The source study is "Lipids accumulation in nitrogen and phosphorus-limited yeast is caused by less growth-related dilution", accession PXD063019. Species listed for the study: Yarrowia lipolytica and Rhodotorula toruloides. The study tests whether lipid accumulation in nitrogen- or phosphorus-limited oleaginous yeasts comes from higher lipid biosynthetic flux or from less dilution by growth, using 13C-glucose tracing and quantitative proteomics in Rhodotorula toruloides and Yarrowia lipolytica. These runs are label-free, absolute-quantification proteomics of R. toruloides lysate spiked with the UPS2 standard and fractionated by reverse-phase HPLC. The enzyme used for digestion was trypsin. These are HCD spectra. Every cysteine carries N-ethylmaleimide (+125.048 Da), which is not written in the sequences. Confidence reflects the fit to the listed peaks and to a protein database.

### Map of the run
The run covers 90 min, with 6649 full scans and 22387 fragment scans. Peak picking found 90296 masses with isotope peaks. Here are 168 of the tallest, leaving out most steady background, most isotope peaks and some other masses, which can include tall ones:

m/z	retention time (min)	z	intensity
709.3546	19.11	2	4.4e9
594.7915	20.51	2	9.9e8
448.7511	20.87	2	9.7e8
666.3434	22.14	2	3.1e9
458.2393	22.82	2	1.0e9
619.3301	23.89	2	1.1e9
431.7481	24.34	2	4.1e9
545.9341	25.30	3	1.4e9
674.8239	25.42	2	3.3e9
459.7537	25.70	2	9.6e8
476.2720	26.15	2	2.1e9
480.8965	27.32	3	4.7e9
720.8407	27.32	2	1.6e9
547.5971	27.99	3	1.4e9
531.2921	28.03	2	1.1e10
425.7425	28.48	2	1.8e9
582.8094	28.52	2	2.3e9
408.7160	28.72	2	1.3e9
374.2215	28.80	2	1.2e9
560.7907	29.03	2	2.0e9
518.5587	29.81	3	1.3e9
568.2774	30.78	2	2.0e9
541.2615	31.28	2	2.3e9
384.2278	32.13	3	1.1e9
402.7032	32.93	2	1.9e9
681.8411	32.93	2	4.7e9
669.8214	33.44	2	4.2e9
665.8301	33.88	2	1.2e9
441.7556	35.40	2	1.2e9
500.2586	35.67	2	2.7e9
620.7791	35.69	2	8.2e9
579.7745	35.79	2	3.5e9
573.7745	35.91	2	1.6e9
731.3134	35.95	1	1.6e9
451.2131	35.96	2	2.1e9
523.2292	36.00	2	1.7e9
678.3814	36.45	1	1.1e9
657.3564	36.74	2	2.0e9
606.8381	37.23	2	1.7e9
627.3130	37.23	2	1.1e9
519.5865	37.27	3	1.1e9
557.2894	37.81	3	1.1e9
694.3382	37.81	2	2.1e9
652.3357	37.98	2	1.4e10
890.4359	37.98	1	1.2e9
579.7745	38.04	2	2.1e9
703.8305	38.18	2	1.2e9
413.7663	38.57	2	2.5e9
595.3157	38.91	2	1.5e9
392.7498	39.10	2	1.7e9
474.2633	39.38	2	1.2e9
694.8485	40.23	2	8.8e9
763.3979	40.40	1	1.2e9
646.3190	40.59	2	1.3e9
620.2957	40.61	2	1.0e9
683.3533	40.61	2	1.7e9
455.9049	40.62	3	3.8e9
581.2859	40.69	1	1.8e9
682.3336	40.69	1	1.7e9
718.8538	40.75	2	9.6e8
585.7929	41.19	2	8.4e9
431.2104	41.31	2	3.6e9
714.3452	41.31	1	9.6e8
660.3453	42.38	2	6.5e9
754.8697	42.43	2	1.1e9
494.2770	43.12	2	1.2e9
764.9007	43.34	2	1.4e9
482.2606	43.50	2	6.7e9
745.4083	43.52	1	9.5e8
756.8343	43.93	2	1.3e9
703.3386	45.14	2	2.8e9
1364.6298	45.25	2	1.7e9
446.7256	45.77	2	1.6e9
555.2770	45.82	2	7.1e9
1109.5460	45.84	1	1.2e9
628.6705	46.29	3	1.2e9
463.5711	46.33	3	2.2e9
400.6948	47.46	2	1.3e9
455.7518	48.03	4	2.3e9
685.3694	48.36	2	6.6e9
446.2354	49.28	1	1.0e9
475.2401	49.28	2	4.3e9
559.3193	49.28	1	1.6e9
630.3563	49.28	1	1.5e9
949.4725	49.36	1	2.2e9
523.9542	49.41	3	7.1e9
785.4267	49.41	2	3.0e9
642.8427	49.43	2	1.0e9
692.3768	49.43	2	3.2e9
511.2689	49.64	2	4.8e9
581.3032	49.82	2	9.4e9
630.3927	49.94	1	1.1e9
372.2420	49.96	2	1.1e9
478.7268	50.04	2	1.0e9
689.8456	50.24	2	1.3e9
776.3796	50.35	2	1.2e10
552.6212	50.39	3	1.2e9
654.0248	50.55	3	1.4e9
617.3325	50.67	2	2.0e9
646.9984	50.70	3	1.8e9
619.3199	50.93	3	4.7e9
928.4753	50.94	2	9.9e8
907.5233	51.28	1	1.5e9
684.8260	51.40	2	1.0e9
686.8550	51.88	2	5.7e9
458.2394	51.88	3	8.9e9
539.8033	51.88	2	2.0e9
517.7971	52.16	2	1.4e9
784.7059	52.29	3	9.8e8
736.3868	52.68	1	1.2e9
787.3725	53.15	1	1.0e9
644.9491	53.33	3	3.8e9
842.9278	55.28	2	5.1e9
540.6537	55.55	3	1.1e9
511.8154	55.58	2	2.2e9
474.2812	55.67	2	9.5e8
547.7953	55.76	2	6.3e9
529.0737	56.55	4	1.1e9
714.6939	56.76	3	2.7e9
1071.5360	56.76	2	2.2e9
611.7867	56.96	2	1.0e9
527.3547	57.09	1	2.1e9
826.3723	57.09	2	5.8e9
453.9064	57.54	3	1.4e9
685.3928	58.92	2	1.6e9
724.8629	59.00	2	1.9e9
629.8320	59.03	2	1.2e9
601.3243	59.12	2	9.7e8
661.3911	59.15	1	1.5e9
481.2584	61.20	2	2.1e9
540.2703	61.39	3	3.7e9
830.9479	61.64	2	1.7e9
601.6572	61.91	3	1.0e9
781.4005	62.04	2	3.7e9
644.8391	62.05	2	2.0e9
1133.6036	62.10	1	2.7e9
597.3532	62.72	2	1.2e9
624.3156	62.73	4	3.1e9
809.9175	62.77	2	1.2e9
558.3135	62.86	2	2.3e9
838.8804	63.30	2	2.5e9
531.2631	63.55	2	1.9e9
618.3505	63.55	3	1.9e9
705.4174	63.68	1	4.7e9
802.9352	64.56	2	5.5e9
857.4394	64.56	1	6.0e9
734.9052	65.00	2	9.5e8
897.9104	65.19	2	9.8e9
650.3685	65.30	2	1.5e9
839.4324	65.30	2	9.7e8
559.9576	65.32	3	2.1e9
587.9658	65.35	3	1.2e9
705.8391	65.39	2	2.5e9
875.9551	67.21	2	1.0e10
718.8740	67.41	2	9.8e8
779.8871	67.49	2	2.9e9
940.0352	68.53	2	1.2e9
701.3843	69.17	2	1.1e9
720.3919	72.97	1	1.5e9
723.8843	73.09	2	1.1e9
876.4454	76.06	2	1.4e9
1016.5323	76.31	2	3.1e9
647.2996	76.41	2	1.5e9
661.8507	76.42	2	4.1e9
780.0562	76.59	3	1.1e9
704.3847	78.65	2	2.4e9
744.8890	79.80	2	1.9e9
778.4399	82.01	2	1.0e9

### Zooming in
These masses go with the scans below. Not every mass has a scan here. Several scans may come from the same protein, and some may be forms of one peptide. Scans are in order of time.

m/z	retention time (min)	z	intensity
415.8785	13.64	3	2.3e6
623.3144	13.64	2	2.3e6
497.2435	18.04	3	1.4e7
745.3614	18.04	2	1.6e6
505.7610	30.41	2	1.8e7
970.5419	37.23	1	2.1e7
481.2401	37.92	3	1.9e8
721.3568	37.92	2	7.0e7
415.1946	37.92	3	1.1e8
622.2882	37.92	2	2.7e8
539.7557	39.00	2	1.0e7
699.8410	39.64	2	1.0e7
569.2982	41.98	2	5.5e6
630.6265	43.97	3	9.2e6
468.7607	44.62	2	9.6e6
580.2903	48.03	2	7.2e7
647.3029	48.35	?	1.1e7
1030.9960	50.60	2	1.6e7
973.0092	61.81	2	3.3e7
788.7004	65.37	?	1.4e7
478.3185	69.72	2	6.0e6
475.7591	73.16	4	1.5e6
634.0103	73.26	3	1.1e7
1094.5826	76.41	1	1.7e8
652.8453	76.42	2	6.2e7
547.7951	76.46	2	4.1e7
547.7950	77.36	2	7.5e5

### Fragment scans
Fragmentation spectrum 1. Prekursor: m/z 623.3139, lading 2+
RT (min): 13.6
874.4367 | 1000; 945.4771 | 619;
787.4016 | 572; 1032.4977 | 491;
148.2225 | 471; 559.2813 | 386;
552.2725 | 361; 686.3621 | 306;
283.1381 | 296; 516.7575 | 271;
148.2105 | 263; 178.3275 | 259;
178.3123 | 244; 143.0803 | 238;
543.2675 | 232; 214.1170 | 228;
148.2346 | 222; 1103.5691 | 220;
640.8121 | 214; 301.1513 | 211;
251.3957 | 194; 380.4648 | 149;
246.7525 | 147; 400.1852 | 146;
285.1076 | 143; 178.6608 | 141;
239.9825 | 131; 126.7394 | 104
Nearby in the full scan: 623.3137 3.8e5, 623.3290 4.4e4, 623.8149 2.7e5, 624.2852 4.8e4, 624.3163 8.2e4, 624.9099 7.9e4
Likeliest peptide: AAASASTSSSIHR
Confidence: near certain, 99%
Also possible: none close
Marked peaks: b2+ (143.08), b3+ (214.12), b4-H2O+ (283.14), b4+ (301.15), y10++ (516.76), y11-H2O++ (543.27), y11++ (552.27), y6+ (686.36), y7+ (787.40), y8+ (874.44), y9+ (945.48), y10+ (1032.50)

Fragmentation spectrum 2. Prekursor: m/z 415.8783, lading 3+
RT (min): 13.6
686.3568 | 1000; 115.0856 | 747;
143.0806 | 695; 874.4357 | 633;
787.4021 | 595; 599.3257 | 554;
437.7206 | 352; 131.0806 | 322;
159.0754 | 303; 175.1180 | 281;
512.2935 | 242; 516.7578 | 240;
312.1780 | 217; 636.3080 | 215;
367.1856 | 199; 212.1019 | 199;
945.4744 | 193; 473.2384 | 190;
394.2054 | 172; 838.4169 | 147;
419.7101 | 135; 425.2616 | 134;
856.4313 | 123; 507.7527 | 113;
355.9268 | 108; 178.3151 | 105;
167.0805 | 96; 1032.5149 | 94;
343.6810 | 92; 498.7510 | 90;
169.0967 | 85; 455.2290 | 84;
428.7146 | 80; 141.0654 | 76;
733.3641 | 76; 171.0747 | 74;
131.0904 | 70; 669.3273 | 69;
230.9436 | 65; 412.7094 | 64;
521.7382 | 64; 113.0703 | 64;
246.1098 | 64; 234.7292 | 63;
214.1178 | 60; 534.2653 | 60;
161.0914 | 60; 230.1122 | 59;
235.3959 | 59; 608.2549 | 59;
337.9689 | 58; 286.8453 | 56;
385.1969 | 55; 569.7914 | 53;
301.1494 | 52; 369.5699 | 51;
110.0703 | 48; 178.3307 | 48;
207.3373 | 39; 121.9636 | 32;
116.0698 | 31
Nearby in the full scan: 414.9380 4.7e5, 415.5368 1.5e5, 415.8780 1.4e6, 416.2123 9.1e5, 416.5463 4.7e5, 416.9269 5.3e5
The same neutral mass as scan 1, at another charge and at about the same time. The peaks in common include scan 1's b3+, b4+, y6+, y7+, y8+, y9+, y10+ and y10++.
Likeliest peptide: AAASASTSSSIHR
Confidence: near certain, 99%
Also possible: none close
Marked peaks: H immonium (110.07), a2+ (115.09), int(AS-CO) (131.08), int(AS-H2O) (141.07), b2+ (143.08), int(AS) (159.08), y1+ (175.12), int(AAS-H2O) (212.10), b3+ (214.12), int(AAS) (230.11), int(SAS) (246.11), b4+ (301.15), y2+ (312.18), y6++ (343.68), y7-H2O++ (385.20), y7++ (394.21), y3+ (425.26), y8-H2O++ (428.71), y8++ (437.72), y9++ (473.24), y10-H2O++ (507.75), y4+ (512.29), y10++ (516.76), y5+ (599.33), y6-NH3+ (669.33), y6+ (686.36), y7+ (787.40), y8-H2O+ (856.43), y8+ (874.44), y9+ (945.47), y10+ (1032.51)

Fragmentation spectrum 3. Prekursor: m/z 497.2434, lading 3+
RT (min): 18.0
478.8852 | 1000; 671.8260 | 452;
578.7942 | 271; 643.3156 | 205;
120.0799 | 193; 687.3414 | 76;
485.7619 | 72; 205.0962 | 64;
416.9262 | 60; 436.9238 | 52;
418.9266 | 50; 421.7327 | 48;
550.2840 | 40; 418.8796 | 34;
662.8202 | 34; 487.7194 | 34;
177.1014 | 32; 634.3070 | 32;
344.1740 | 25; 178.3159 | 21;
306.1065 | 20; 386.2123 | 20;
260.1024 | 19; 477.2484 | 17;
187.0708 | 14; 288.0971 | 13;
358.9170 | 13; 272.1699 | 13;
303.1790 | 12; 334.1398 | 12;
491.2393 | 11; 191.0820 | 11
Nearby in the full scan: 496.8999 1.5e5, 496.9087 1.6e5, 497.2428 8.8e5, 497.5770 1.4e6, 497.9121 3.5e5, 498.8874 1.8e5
Likeliest peptide: FGEGEQAQSAGRPR
Confidence: near certain, 99%
Also possible: none close
Marked peaks: F immonium (120.08), a2+ (177.10), int(GE) (187.07), b2+ (205.10), y2+ (272.17), b3+ (334.14), y7++ (386.21), y8++ (421.73), y9-NH3++ (477.25), y9++ (485.76), parent-H2O+++ (491.24), y10++ (550.28), y11++ (578.79), y12-H2O++ (634.31), y12++ (643.32), y13-H2O++ (662.82), y13++ (671.83)

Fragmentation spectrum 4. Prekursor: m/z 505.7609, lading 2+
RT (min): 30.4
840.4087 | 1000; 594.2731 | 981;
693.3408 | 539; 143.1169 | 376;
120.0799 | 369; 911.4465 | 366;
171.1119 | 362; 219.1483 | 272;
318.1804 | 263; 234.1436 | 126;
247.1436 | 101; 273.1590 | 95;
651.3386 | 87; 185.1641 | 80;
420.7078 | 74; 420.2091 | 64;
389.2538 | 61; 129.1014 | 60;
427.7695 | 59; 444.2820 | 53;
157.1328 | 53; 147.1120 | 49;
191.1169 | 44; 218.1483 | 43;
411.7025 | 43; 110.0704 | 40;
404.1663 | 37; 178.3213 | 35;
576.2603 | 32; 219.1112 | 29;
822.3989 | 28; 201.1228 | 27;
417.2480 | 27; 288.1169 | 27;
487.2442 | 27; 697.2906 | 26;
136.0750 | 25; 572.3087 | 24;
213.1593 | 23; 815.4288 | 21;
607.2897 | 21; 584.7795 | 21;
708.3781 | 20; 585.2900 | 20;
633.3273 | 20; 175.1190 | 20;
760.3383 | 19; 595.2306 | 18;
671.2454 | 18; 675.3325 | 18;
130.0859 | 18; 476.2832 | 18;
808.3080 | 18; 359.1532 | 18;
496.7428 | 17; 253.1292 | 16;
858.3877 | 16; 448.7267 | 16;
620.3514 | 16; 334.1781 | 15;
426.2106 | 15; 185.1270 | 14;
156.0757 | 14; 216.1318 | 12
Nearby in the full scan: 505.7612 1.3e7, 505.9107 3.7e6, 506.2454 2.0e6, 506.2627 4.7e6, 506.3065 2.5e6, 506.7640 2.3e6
Likeliest peptide: VAFVSSGESK
Confidence: near certain, 99%
Also possible: none close
Marked peaks: F immonium (120.08), y1-H2O+ (129.10), y1-NH3+ (130.09), a2+ (143.12), y1+ (147.11), b2+ (171.11), int(AF-CO) (191.12), y2-H2O+ (216.13), int(AF) (219.11), int(FV-CO) (219.15), y2+ (234.14), int(FV) (247.14), b3+ (318.18), int(FVS) (334.18), a4+ (389.25), y8-H2O++ (411.70), b4+ (417.25), y4+ (420.21), y8++ (420.71), y6-H2O+ (576.26), y6+ (594.27), y7-H2O+ (675.33), y7+ (693.34), y8-H2O+ (822.40), y8+ (840.41), y9+ (911.45)

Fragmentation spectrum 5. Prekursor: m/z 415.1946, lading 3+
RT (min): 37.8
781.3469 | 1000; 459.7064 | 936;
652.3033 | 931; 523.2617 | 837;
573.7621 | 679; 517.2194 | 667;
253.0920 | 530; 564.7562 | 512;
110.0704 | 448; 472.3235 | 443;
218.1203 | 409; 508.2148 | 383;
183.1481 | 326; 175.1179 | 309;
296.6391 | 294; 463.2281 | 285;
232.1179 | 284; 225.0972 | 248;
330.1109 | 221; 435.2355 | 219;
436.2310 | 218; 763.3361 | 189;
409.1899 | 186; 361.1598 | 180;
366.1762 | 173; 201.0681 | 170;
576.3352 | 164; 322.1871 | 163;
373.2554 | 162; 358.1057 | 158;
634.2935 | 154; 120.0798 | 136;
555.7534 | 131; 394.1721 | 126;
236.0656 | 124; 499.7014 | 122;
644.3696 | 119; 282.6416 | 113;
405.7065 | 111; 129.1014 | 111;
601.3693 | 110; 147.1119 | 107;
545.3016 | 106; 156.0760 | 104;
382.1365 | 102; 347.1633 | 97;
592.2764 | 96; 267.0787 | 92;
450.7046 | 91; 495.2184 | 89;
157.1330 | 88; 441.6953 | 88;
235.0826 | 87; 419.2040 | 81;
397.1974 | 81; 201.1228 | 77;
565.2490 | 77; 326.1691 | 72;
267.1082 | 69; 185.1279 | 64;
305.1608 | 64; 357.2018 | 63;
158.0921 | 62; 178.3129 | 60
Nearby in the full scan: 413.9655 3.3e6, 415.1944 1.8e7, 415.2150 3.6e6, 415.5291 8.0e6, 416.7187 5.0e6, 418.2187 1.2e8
Likeliest peptide: PLDHEESNFR
Confidence: near certain, 99%
Also possible: none close
Marked peaks: H immonium (110.07), F immonium (120.08), y1-NH3+ (158.09), y1+ (175.12), a2+ (183.15), int(DH-CO) (225.10), b4++ (232.12), int(DH) (253.09), int(HE) (267.11), b5++ (296.64), y2-NH3+ (305.16), y2+ (322.19), b3+ (326.17), b6++ (361.16), int(LDH) (366.18), int(DHE) (382.14), parent-H2O+++ (409.19), y3-NH3+ (419.20), a4+ (435.24), y3+ (436.23), y7-H2O++ (450.70), y7++ (459.71), b4+ (463.23), int(LDHE) (495.22), y8-H2O++ (508.21), y8++ (517.22), y4+ (523.26), y9-H2O++ (564.76), y9-NH3++ (565.25), y9++ (573.76), b5+ (592.28), y5-H2O+ (634.29), y5+ (652.30), y6-H2O+ (763.34), y6+ (781.35)

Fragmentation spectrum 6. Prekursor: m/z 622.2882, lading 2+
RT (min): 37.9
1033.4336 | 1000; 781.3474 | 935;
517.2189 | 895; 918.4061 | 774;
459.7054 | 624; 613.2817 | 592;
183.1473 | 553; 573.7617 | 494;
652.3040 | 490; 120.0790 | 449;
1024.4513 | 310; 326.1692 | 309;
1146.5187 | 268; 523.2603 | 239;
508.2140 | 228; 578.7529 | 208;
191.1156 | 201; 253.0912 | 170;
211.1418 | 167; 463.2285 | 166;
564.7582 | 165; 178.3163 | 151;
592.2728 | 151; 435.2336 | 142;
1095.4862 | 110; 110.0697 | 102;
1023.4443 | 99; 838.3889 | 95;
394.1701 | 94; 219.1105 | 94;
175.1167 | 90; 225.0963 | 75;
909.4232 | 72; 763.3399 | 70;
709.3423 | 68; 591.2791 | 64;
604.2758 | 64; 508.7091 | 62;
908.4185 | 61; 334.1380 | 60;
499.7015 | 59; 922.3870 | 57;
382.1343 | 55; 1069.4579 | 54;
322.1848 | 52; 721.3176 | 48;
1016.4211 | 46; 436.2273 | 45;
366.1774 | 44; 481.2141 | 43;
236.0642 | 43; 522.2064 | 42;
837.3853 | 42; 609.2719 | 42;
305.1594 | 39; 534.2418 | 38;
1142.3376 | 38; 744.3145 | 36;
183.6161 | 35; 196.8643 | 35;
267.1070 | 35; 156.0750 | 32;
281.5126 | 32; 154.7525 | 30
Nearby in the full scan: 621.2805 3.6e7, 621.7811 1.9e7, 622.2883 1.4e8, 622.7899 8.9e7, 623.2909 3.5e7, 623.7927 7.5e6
Same neutral mass as scan 5, at another charge and at about the same time. Shared peaks include that scan's y2+, y3+, y4+, y5+, y6+, y7++, y8++ and y9++.
Likeliest peptide: PLDHEESNFR
Confidence: near certain, 99%
Also possible: none close
Marked peaks: H immonium (110.07), F immonium (120.08), y1+ (175.12), a2+ (183.15), b2+ (211.14), int(DH-CO) (225.10), int(DH) (253.09), int(HE) (267.11), y2-NH3+ (305.16), y2+ (322.18), b3+ (326.17), int(LDH) (366.18), int(DHE) (382.13), a4+ (435.23), y3+ (436.23), y7++ (459.71), b4+ (463.23), y8-H2O++ (508.21), y8-NH3++ (508.71), y8++ (517.22), y4+ (523.26), y9-H2O++ (564.76), y9++ (573.76), b5+ (592.27), parent-H2O++ (613.28), y5+ (652.30), b6+ (721.32), y6-H2O+ (763.34), y6+ (781.35), y7+ (918.41), b8+ (922.39), y8+ (1033.43), b9+ (1069.46), y9+ (1146.52)

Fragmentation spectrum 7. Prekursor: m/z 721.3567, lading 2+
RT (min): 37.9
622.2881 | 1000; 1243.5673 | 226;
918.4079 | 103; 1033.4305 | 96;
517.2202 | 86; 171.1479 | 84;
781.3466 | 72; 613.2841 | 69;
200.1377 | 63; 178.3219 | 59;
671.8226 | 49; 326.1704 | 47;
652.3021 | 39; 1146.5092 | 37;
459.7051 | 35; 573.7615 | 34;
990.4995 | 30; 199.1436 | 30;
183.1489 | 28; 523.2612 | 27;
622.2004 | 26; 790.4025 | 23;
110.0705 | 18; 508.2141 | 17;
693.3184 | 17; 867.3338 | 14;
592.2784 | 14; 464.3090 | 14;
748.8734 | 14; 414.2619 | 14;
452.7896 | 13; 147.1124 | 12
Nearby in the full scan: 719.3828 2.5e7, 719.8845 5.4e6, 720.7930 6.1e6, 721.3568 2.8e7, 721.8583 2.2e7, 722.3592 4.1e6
Against scan 5, the neutral mass is about 198.14 Da heavier. The two peak together, so the shorter may have broken off the longer in the ion source. The peaks in common include that scan's y4+, y5+, y6+, y7++, y8++ and y9++. Moved by the same mass: that scan's b5+ to 790.40 (b7+ here).
Likeliest peptide: VVPLDHEESNFR
Confidence: near certain, 99%
Also possible: none close
Marked peaks: H immonium (110.07), a2+ (171.15), b2+ (199.14), int(PLD) (326.17), y7++ (459.71), y8-H2O++ (508.21), y8++ (517.22), y4+ (523.26), y9++ (573.76), y10-H2O++ (613.28), y10++ (622.29), y5+ (652.30), y11++ (671.82), y6+ (781.35), b7+ (790.40), y7+ (918.41), y8+ (1033.43), y9+ (1146.51), y10+ (1243.57)

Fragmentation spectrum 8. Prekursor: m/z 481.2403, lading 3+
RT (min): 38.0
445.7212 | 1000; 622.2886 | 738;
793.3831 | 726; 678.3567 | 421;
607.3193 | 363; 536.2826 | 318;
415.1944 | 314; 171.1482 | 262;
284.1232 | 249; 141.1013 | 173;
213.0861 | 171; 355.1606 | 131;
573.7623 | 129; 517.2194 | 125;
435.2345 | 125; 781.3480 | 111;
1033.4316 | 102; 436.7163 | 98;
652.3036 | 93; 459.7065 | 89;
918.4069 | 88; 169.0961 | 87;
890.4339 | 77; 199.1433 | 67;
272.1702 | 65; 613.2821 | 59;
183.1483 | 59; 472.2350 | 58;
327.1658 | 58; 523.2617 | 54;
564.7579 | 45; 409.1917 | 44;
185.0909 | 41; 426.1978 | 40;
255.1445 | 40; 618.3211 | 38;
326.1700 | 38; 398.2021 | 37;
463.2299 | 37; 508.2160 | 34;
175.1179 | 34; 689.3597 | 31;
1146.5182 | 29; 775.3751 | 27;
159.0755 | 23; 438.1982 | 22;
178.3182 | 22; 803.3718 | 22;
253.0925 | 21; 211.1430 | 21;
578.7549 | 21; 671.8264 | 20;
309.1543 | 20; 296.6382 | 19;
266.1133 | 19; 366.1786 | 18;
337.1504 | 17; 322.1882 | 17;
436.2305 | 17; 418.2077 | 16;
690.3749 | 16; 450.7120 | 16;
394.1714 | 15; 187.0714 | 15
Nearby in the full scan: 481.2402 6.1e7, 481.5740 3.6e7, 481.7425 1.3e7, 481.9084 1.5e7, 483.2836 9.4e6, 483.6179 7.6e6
Same neutral mass as scan 7, at another charge and at about the same time. Shared peaks include scan 7's y7+, y7++, y8+, y8++, y9+, y9++, y10++ and y11++.
Likeliest peptide: VVPLDHEESNFR
Confidence: near certain, 99%
Also possible: none close
Marked peaks: a2+ (171.15), y1+ (175.12), b2+ (199.14), y2+ (322.19), int(PLD) (326.17), int(LDH) (366.18), y10+++ (415.19), y3+ (436.23), y7++ (459.71), int(PLDH) (463.23), y8-H2O++ (508.22), y8++ (517.22), y4+ (523.26), y9-H2O++ (564.76), y9++ (573.76), y10-H2O++ (613.28), y10++ (622.29), y5+ (652.30), y11++ (671.83), y6+ (781.35), y7+ (918.41), y8+ (1033.43), y9+ (1146.52)

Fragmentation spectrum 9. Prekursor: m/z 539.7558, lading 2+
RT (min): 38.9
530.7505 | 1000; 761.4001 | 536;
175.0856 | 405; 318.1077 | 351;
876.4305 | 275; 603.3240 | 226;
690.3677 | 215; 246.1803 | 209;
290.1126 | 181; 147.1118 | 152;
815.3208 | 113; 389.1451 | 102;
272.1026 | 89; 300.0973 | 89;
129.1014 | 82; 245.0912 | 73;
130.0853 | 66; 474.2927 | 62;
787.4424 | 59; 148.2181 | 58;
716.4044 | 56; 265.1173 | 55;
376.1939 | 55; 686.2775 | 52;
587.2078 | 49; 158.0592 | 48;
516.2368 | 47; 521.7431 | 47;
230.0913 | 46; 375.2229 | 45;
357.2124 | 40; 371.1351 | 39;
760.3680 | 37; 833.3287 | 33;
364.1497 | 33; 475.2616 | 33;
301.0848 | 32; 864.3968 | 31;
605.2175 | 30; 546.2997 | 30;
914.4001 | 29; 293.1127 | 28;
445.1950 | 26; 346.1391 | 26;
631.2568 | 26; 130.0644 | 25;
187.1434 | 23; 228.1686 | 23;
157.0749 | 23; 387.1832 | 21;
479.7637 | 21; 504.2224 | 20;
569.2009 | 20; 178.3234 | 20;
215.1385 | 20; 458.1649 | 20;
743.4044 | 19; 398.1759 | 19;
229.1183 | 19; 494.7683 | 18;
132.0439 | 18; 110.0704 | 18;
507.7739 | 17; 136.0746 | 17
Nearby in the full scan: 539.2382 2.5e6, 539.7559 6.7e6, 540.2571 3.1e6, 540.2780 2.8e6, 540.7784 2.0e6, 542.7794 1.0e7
Likeliest peptide: W[Oxidation]DASEVEVK
Confidence: very likely, 90%
Also possible: none close
Marked peaks: y1-H2O+ (129.10), y1-NH3+ (130.09), y1+ (147.11), a1+ (175.09), y2-H2O+ (228.17), int(EV) (229.12), y2+ (246.18), a2+ (290.11), b2-H2O+ (300.10), b2+ (318.11), y3-H2O+ (357.21), b3-H2O+ (371.14), y3+ (375.22), int(ASEV) (387.18), b3+ (389.15), int(SEVE) (445.20), b4-H2O+ (458.16), y4+ (474.29), parent-H2O++ (530.75), b5-H2O+ (587.21), b5+ (605.22), b6-H2O+ (686.28), y6+ (690.37), y7+ (761.40), b7-H2O+ (815.32), b7+ (833.33), y8+ (876.43)

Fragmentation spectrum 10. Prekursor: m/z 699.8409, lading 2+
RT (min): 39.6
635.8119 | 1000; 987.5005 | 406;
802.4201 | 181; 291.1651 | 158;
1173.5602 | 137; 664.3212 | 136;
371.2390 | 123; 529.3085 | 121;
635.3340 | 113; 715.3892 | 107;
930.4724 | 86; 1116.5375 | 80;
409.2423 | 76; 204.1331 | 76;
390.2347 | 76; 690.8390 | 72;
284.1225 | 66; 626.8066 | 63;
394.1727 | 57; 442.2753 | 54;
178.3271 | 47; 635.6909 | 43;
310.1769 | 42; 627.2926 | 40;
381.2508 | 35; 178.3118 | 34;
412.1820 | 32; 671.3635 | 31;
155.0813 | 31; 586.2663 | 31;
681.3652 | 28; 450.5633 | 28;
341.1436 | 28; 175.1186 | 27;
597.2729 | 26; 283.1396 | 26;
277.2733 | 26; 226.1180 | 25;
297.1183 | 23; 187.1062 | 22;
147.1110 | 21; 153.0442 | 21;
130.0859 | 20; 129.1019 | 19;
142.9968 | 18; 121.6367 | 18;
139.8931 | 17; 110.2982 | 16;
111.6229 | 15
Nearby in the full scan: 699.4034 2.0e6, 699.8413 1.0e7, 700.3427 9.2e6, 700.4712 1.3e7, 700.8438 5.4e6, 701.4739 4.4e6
Likeliest peptide: AGPGEGQSWSAPVR
Confidence: near certain, 99%
Also possible: none close
Marked peaks: int(GP) (155.08), y1+ (175.12), b3+ (226.12), b4+ (283.14), int(PGE) (284.12), int(GPGE) (341.14), y3+ (371.24), b5-H2O+ (394.17), b5+ (412.18), y4+ (442.28), y5+ (529.31), y12-H2O++ (626.81), y12-NH3++ (627.29), y12++ (635.81), y13++ (664.32), parent-H2O++ (690.84), y6+ (715.39), y7+ (802.42), y8+ (930.47), y9+ (987.50), y10+ (1116.54), y11+ (1173.56)

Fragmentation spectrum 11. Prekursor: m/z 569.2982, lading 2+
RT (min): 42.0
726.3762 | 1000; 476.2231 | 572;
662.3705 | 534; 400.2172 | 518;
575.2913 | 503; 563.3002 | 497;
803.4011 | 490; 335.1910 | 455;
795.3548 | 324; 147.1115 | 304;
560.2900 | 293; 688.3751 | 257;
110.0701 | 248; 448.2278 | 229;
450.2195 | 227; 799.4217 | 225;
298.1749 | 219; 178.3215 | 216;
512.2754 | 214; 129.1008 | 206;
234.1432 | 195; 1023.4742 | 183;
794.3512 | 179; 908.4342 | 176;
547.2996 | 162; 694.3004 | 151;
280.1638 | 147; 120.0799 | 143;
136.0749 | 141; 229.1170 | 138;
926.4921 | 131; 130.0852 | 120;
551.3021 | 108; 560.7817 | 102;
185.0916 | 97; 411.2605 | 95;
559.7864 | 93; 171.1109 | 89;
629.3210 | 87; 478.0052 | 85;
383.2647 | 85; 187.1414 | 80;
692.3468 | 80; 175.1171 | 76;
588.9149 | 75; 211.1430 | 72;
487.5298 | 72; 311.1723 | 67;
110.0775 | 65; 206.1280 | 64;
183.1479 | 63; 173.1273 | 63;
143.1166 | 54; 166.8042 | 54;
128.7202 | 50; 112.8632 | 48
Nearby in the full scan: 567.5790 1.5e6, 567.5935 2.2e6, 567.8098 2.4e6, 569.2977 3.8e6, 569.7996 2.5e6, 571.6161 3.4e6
Likeliest peptide: [Gln->pyro-Glu]-QNIHVIDTSK
Confidence: near certain, 99%
Also possible: none close
Marked peaks: H immonium (110.07), y1-H2O+ (129.10), y1-NH3+ (130.09), y1+ (147.11), int(ID) (229.12), y2+ (234.14), a3+ (311.17), y3+ (335.19), y7++ (400.22), a4+ (448.23), y4+ (450.22), b4+ (476.22), a5+ (547.30), parent-H2O++ (560.29), parent-NH3++ (560.78), y5+ (563.30), b5+ (575.29), y6+ (662.37), b6+ (688.38), y7+ (799.42), b7+ (803.40)

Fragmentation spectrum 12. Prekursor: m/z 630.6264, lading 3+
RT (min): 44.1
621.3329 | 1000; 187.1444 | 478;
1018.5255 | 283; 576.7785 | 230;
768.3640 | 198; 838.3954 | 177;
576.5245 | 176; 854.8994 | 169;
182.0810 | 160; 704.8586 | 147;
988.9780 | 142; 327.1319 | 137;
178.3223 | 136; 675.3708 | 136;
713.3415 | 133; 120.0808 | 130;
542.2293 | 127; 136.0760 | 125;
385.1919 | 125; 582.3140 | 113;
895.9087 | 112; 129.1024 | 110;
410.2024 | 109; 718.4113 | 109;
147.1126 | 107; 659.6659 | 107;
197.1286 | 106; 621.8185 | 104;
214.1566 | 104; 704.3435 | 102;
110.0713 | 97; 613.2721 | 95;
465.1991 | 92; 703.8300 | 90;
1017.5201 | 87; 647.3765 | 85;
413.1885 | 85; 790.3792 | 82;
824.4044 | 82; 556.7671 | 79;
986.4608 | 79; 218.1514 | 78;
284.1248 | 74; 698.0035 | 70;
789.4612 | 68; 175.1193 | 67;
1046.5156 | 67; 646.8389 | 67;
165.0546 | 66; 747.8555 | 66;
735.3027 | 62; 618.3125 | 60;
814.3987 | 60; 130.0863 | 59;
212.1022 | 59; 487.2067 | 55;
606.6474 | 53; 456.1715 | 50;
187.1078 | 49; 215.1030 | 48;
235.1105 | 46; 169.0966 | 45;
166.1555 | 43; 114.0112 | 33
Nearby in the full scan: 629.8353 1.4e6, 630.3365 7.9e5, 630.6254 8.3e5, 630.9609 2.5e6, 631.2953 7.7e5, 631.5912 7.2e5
Likeliest peptide: VDFSATTRPHDPTPGEY
Confidence: very likely, 90%
Also possible: none close
Marked peaks: H immonium (110.07), F immonium (120.08), Y immonium (136.08), y1+ (182.08), a2+ (187.11), b2+ (215.10), int(PGE) (284.12), y4+ (465.20), b13-H2O++ (704.34), b13++ (713.34), b15++ (790.38), y15++ (838.40), b16++ (854.90), y16++ (895.91)

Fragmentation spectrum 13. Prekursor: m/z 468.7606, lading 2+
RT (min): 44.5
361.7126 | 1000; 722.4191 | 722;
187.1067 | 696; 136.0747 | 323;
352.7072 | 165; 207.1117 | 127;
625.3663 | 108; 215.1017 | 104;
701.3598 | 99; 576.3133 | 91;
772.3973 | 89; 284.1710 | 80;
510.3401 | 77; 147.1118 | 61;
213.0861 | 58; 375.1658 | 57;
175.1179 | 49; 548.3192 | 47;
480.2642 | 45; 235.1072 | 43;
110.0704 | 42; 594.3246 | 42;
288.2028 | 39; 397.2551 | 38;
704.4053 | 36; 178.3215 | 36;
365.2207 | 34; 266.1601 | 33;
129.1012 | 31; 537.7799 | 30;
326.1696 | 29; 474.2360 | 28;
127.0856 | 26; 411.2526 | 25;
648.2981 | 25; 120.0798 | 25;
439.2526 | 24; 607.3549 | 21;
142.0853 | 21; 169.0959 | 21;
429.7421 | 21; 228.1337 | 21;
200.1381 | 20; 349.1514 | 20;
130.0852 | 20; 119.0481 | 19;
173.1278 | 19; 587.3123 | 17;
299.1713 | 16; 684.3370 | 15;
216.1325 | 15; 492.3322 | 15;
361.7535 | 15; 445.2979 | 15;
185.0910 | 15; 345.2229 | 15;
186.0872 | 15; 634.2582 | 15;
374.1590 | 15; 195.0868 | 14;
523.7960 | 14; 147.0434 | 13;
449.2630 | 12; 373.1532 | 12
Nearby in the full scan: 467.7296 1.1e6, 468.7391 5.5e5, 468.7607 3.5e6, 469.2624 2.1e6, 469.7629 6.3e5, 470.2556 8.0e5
Likeliest peptide: DVPDILHK
Confidence: near certain, 99%
Also possible: none close
Marked peaks: H immonium (110.07), y1-H2O+ (129.10), y1-NH3+ (130.09), y1+ (147.11), int(PD-CO) (185.09), a2+ (187.11), int(PD) (213.09), b2+ (215.10), y2-H2O+ (266.16), y2+ (284.17), int(PDI) (326.17), y6-H2O++ (352.71), y6++ (361.71), y3+ (397.26), int(PDIL) (439.25), y4-H2O+ (492.33), y4+ (510.34), int(PDILH) (576.31), y5-H2O+ (607.35), y5+ (625.37), y6-H2O+ (704.41), y6+ (722.42), b7-H2O+ (772.40)

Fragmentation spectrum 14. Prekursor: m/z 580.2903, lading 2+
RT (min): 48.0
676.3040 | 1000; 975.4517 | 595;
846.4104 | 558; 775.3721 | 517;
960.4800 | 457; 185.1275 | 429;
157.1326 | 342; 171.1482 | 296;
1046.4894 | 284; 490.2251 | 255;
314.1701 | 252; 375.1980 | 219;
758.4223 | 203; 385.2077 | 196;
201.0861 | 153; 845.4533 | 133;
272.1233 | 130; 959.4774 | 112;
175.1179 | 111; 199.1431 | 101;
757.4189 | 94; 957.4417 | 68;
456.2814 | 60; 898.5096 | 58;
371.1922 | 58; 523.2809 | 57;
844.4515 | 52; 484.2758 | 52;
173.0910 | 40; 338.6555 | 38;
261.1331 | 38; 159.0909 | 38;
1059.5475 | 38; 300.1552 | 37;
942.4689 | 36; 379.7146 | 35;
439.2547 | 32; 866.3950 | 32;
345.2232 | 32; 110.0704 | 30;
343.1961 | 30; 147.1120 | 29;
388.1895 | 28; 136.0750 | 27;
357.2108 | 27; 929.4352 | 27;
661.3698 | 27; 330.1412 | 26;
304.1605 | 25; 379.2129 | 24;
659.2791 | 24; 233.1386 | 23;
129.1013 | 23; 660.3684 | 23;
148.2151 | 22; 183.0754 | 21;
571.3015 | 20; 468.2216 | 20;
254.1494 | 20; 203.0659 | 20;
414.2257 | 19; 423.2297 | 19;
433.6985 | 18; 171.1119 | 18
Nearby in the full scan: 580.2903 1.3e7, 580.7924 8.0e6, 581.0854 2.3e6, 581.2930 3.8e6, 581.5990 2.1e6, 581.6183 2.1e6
Likeliest peptide: LAEAVWDAER
Confidence: near certain, 99%
Also possible: none close
Marked peaks: a2+ (157.13), W immonium (159.09), int(AV) (171.11), int(AE-CO) (173.09), y1+ (175.12), int(AE-H2O) (183.08), b2+ (185.13), int(AE) (201.09), int(AEA) (272.12), int(EAV) (300.16), y2+ (304.16), b3+ (314.17), y5-NH3++ (330.14), y5++ (338.66), a4+ (357.21), int(AEAV) (371.19), y3+ (375.20), b4+ (385.21), y6++ (388.19), a5+ (456.28), b5+ (484.28), y4+ (490.23), y5-NH3+ (659.28), y5+ (676.30), y6+ (775.37), y7+ (846.41), y8-H2O+ (957.44), y8+ (975.45), y9+ (1046.49)

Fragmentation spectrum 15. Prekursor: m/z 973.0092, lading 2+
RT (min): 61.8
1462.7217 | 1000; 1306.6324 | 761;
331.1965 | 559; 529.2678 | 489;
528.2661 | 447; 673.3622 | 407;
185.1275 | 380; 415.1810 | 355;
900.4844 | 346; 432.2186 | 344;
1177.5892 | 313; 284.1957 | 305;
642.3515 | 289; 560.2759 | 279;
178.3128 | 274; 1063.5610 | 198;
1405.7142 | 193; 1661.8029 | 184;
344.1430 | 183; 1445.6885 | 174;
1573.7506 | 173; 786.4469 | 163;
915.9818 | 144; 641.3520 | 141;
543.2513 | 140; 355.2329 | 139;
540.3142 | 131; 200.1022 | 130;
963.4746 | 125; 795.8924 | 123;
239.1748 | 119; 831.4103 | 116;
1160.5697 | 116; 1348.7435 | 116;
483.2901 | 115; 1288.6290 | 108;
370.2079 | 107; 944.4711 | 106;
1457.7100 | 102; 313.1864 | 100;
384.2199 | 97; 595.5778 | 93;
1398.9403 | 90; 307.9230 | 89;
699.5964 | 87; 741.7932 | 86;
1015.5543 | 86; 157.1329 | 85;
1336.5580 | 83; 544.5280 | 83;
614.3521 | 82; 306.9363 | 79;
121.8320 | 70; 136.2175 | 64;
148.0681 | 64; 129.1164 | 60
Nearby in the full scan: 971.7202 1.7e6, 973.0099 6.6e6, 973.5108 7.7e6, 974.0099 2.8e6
Likeliest peptide: IAVAQGVENYNILQNNGK
Confidence: near certain, 99%
Also possible: none close
Marked peaks: a2+ (157.13), b2+ (185.13), int(AQ) (200.10), b3+ (284.20), b4+ (355.23), int(AVAQ) (370.21), y4+ (432.22), b5+ (483.29), b6+ (540.31), y5-NH3+ (543.25), y5+ (560.28), y6+ (673.36), y7+ (786.45), y14++ (795.89), y15++ (831.41), y8+ (900.48), y10-NH3+ (1160.57), y10+ (1177.59), y11-H2O+ (1288.63), y11+ (1306.63), y13-NH3+ (1445.69), y13+ (1462.72), y14-NH3+ (1573.75), y15+ (1661.80)

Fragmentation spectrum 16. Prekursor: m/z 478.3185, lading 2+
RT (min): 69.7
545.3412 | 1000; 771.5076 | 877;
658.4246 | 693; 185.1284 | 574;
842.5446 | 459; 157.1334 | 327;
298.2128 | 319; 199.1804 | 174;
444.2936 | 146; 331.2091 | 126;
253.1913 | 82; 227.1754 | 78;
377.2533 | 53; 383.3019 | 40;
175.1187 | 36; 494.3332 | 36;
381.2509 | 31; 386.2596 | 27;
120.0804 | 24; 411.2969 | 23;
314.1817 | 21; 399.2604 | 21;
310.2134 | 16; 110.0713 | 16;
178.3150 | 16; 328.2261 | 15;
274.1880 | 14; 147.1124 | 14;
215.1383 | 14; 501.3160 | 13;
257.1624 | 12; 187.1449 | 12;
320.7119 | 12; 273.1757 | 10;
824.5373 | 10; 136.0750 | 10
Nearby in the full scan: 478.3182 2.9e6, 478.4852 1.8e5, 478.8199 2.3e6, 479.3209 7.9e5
Likeliest peptide: IALITIGVR
Confidence: near certain, 99%
Also possible: none close
Marked peaks: a2+ (157.13), y1+ (175.12), b2+ (185.13), int(IT-CO) (187.14), int(LI-CO) (199.18), int(IT) (215.14), int(LI) (227.18), y2-NH3+ (257.16), y5++ (273.18), y2+ (274.19), b3+ (298.21), int(LIT-H2O) (310.21), y3-NH3+ (314.18), y6-H2O++ (320.71), int(LIT) (328.23), y3+ (331.21), y7-H2O++ (377.25), a4+ (383.30), y7++ (386.26), int(ALIT) (399.26), b4+ (411.30), y4+ (444.29), b5-H2O+ (494.33), y5+ (545.34), y6+ (658.42), y7+ (771.51), y8-H2O+ (824.54), y8+ (842.54)

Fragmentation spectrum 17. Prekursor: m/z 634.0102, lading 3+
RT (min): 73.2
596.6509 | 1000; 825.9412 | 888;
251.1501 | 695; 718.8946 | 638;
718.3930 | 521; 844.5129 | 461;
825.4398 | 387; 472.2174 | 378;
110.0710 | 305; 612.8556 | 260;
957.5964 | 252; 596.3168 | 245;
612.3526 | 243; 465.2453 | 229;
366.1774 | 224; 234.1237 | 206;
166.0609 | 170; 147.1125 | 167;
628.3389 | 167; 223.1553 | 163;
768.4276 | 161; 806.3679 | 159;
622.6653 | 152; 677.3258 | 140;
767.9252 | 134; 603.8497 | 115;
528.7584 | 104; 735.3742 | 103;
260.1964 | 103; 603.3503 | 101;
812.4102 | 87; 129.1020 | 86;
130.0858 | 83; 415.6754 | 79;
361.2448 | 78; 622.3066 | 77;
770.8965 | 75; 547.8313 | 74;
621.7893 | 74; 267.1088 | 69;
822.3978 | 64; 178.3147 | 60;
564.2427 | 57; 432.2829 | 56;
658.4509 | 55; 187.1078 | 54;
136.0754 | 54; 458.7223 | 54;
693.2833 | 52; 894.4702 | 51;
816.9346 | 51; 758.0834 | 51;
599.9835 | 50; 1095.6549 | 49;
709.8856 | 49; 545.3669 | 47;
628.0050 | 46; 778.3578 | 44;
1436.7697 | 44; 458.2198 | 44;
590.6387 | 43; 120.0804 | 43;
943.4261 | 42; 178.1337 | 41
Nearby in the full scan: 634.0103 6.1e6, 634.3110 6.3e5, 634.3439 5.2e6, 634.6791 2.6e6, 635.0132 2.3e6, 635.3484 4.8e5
Likeliest peptide: LHDVPDEHLGEILATLK
Confidence: near certain, 99%
Also possible: none close
Marked peaks: H immonium (110.07), y1-H2O+ (129.10), y1-NH3+ (130.09), y1+ (147.11), a2+ (223.16), b2+ (251.15), y2+ (260.20), int(EH) (267.11), y3+ (361.24), b3+ (366.18), y4+ (432.28), b4+ (465.25), b8++ (472.22), b9++ (528.76), y5+ (545.37), y10++ (547.83), y16+++ (596.32), y11-H2O++ (603.35), y11-H2O++ 13C (603.85), y11++ (612.35), y11++ 13C (612.86), b11++ (621.79), parent-H2O+++ (628.01), parent-NH3+++ (628.34), y6+ (658.45), b6+ (677.33), y13-NH3++ (709.89), y13++ (718.39), y13++ 13C (718.89), y14++ (767.93), y14++ 13C (768.43), b7+ (806.37), y15-NH3++ (816.93), y15++ (825.44), y8+ (844.51), b8+ (943.43), y9+ (957.60)

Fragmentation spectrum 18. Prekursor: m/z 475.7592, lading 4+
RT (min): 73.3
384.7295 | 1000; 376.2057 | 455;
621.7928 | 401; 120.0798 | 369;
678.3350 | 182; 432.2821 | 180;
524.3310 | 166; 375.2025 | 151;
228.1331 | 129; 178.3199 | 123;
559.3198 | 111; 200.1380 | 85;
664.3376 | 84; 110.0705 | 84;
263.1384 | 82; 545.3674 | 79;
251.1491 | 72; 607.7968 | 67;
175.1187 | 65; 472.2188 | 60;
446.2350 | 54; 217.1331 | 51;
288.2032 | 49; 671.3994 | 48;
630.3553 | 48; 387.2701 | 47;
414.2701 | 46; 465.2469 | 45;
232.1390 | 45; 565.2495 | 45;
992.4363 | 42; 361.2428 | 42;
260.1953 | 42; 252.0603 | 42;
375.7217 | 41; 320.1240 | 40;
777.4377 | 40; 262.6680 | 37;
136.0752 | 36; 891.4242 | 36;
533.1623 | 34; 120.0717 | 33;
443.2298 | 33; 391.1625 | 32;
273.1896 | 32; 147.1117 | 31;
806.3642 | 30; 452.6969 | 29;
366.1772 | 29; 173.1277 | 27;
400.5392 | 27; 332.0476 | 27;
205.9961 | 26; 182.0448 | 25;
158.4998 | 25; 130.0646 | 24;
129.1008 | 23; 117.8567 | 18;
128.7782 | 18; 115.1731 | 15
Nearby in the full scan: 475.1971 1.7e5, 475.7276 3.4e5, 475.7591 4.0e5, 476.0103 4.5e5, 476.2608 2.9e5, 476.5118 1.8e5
The same neutral mass as scan 17, at another charge and at about the same time. Recurring here: that scan's b7+, b8++, b11++, y1+, y2+, y3+, y4+ and y5+.
Likeliest peptide: LHDVPDEHLGEILATLK
Confidence: near certain, 99%
Also possible: none close
Marked peaks: H immonium (110.07), y1-H2O+ (129.10), y1+ (147.11), b2+ (251.15), y2+ (260.20), y5++ (273.19), y3+ (361.24), b3+ (366.18), y4-H2O+ (414.27), y4+ (432.28), b4+ (465.25), b8++ (472.22), y5+ (545.37), b11++ (621.79), b12++ (678.34), b7+ (806.36)

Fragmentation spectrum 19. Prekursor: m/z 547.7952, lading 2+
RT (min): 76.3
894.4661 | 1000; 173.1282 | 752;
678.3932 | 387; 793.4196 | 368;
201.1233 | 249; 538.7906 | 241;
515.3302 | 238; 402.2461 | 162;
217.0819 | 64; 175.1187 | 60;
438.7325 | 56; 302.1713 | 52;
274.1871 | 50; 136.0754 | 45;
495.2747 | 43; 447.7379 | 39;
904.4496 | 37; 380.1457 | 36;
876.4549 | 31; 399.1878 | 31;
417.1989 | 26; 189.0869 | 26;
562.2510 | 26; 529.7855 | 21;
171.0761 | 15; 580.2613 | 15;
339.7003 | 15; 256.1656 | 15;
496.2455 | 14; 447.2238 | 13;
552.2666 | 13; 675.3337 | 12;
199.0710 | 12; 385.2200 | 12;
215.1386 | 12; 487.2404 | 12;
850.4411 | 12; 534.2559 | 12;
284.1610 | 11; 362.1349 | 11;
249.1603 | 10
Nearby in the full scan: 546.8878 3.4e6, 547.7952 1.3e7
Likeliest peptide: SLTDYIQVR
Confidence: near certain, 99%
Also possible: none close
Marked peaks: Y immonium (136.08), a2+ (173.13), y1+ (175.12), int(TD-CO) (189.09), int(TD-H2O) (199.07), b2+ (201.12), int(LT) (215.14), int(TD) (217.08), y2+ (274.19), b3-H2O+ (284.16), b3+ (302.17), y5++ (339.70), int(TDY-H2O) (362.13), int(TDY) (380.15), y3-NH3+ (385.22), b4-H2O+ (399.19), y3+ (402.25), b4+ (417.20), y7-H2O++ (438.73), y7++ (447.74), y8-H2O++ (495.27), y4+ (515.33), parent-H2O++ (538.79), a5+ (552.27), b5-H2O+ (562.25), b5+ (580.26), b6-H2O+ (675.33), y5+ (678.39), y6+ (793.42), y7-H2O+ (876.45), y7+ (894.47)

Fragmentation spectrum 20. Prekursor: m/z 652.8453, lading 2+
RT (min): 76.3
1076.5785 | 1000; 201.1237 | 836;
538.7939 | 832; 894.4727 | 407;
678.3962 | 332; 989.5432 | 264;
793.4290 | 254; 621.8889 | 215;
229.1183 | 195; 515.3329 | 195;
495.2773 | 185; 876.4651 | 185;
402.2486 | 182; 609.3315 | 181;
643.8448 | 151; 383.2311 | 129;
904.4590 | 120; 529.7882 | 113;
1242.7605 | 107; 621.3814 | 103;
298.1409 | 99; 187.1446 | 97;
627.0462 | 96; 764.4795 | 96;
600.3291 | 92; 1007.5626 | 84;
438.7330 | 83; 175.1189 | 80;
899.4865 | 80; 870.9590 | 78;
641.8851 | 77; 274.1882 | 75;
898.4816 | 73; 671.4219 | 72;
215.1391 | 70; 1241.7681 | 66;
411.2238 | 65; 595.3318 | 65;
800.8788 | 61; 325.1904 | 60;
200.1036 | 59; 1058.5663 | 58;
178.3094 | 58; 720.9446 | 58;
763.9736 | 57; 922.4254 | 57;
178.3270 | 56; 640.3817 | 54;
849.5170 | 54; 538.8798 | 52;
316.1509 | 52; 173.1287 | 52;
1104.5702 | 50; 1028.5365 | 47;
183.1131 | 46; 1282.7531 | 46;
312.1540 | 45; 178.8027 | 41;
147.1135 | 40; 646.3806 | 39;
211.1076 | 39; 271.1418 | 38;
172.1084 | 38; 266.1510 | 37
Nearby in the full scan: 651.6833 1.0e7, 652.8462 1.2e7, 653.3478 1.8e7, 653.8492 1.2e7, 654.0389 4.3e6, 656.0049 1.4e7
Compared with scan 19, the neutral mass is about 210.10 Da heavier. The peaks in common include that scan's y1+, y2+, y3+, y4+, y5+ and y6+.
Likeliest peptide: DISLT[Dehydrated]DYIQVR
Confidence: likely, 80%
Also possible: none close
Marked peaks: y1+ (175.12), a2+ (201.12), b2-H2O+ (211.11), b2+ (229.12), y2+ (274.19), b3-H2O+ (298.14), int(LT[Dehydrated]D) (312.15), b3+ (316.15), y3+ (402.25), b4-H2O+ (411.22), y7++ (438.73), y8++ (495.28), y4+ (515.33), y9-H2O++ (529.79), y9++ (538.79), y10++ (595.33), parent-H2O++ (643.84), y5+ (678.40), y6+ (793.43), y7+ (876.47), y8+ (989.54), y9-H2O+ (1058.57), y9+ (1076.58)

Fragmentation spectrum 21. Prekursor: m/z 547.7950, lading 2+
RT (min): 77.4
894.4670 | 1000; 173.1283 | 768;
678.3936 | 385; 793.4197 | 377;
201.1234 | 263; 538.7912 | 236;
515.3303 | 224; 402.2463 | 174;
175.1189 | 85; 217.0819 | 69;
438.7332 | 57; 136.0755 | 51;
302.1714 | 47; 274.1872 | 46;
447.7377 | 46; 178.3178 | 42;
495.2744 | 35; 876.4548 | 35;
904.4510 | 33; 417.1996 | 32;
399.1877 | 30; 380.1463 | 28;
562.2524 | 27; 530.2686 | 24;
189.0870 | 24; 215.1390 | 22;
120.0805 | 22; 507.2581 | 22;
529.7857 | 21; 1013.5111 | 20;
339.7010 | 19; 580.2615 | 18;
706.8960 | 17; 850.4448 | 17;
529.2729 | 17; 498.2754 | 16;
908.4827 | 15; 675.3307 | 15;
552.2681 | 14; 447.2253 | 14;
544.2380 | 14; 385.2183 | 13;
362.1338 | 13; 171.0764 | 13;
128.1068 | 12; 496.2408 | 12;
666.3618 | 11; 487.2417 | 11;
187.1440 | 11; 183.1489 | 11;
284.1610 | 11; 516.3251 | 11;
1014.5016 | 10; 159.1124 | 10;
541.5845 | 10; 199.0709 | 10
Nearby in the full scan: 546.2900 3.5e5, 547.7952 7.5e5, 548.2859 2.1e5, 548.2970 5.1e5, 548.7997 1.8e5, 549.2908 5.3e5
Same precursor as scan 19. The peaks in common include scan 19's y2+, y3+, y4+, y5+, y5++, y6+, y7+ and y7++.
Likeliest peptide: SLTDYIQVR
Confidence: near certain, 99%
Also possible: none close
Marked peaks: Y immonium (136.08), a2+ (173.13), y1+ (175.12), int(LT-CO) (187.14), int(TD-CO) (189.09), int(TD-H2O) (199.07), b2+ (201.12), int(LT) (215.14), int(TD) (217.08), y2+ (274.19), b3-H2O+ (284.16), b3+ (302.17), y5++ (339.70), int(TDY-H2O) (362.13), int(TDY) (380.15), y3-NH3+ (385.22), b4-H2O+ (399.19), y3+ (402.25), b4+ (417.20), y7-H2O++ (438.73), y7++ (447.74), y8-H2O++ (495.27), y4+ (515.33), parent-H2O++ (538.79), a5+ (552.27), b5-H2O+ (562.25), b5+ (580.26), b6-H2O+ (675.33), y5+ (678.39), y6+ (793.42), y7-H2O+ (876.45), y7+ (894.47)

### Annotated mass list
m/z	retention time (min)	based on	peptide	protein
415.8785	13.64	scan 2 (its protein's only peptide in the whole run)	AAASASTSSSIHR	BY PROTMAP: gi|472586976|gb|EMS24475.1| GTPase inhibitor [Rhodosporidium toruloides NP11] gi|647394840|emb|CDR36074.1| RHTO0S01e13674g1_1 [Rhodosporidium toruloides] (A0A0K3CDP6) (rests on one peptide)
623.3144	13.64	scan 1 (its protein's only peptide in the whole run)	AAASASTSSSIHR	BY PROTMAP: gi|472586976|gb|EMS24475.1| GTPase inhibitor [Rhodosporidium toruloides NP11] gi|647394840|emb|CDR36074.1| RHTO0S01e13674g1_1 [Rhodosporidium toruloides] (A0A0K3CDP6) (rests on one peptide)
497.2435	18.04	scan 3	FGEGEQAQSAGRPR	Proteophosphoglycan ppg4 (A0A2T0AF23)
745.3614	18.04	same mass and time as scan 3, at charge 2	FGEGEQAQSAGRPR	Proteophosphoglycan ppg4 (A0A2T0AF23)
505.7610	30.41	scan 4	VAFVSSGESK	6-phosphogluconolactonase (A0A061BJ87)
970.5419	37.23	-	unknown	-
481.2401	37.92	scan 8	VVPLDHEESNFR	6-phosphogluconolactonase (A0A061BJ87)
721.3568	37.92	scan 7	VVPLDHEESNFR	6-phosphogluconolactonase (A0A061BJ87)
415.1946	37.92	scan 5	PLDHEESNFR	6-phosphogluconolactonase (A0A061BJ87)
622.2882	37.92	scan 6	PLDHEESNFR	6-phosphogluconolactonase (A0A061BJ87)
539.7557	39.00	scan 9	W[Oxidation]DASEVEVK	40S ribosomal protein s5 (A0A511KD00)
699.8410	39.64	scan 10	AGPGEGQSWSAPVR	Proteophosphoglycan ppg4 (A0A2T0AF23)
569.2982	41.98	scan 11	[Gln->pyro-Glu]-QNIHVIDTSK	6-phosphogluconolactonase (A0A061BJ87)
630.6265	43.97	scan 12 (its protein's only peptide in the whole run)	VDFSATTRPHDPTPGEY	RRM domain-containing protein (A0A2T0A2U8) (rests on one peptide)
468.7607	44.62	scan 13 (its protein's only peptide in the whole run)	DVPDILHK	Magnesium-dependent phosphatase-1 (A0A0K3CHK6) (rests on one peptide)
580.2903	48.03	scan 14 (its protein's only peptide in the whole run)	LAEAVWDAER	dolichyl-phosphate-mannose--protein mannosyltransferase (A0A0K3C7N4) (rests on one peptide)
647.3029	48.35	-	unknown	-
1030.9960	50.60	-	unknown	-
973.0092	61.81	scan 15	IAVAQGVENYNILQNNGK	Adenosine 5'-monophosphoramidase HNT1 (A0A511KJW9)
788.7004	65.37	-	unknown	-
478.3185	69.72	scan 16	IALITIGVR	40S ribosomal protein s5 (A0A511KD00)
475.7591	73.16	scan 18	LHDVPDEHLGEILATLK	Adenosine 5'-monophosphoramidase HNT1 (A0A511KJW9)
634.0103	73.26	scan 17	LHDVPDEHLGEILATLK	Adenosine 5'-monophosphoramidase HNT1 (A0A511KJW9)
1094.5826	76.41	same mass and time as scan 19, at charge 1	SLTDYIQVR	40S ribosomal protein s5 (A0A511KD00)
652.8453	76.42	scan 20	DISLT[Dehydrated]DYIQVR (uncertain)	40S ribosomal protein s5 (A0A511KD00), if the peptide is right
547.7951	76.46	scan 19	SLTDYIQVR	40S ribosomal protein s5 (A0A511KD00)
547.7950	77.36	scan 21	SLTDYIQVR	40S ribosomal protein s5 (A0A511KD00)

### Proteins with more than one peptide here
- Scans 3 and 10: 2 peptides of Proteophosphoglycan ppg4 (AAT19DRAFT_12011, A0A2T0AF23). These scans cover residues 332-345 and 903-916 of its 2069 residues.
- Scans 4, 5, 6, 7, 8 and 11: 4 peptides of 6-phosphogluconolactonase (RHTO0S_27e00298g, A0A061BJ87). These scans cover residues 85-96, 111-120 and 207-216 of its 269 residues.
- Scans 9, 16, 19 and 21: 3 peptides of 40S ribosomal protein s5 (Rt10032_c05g2268, A0A511KD00). These scans cover residues 52-60, 63-71 and 178-186 of its 231 residues. Scan 20 may belong here too.
- Scans 15, 17 and 18: 2 peptides of Adenosine 5'-monophosphoramidase HNT1 (Rt10032_c10g4173, A0A511KJW9). These scans cover residues 56-72 and 74-91 of its 141 residues.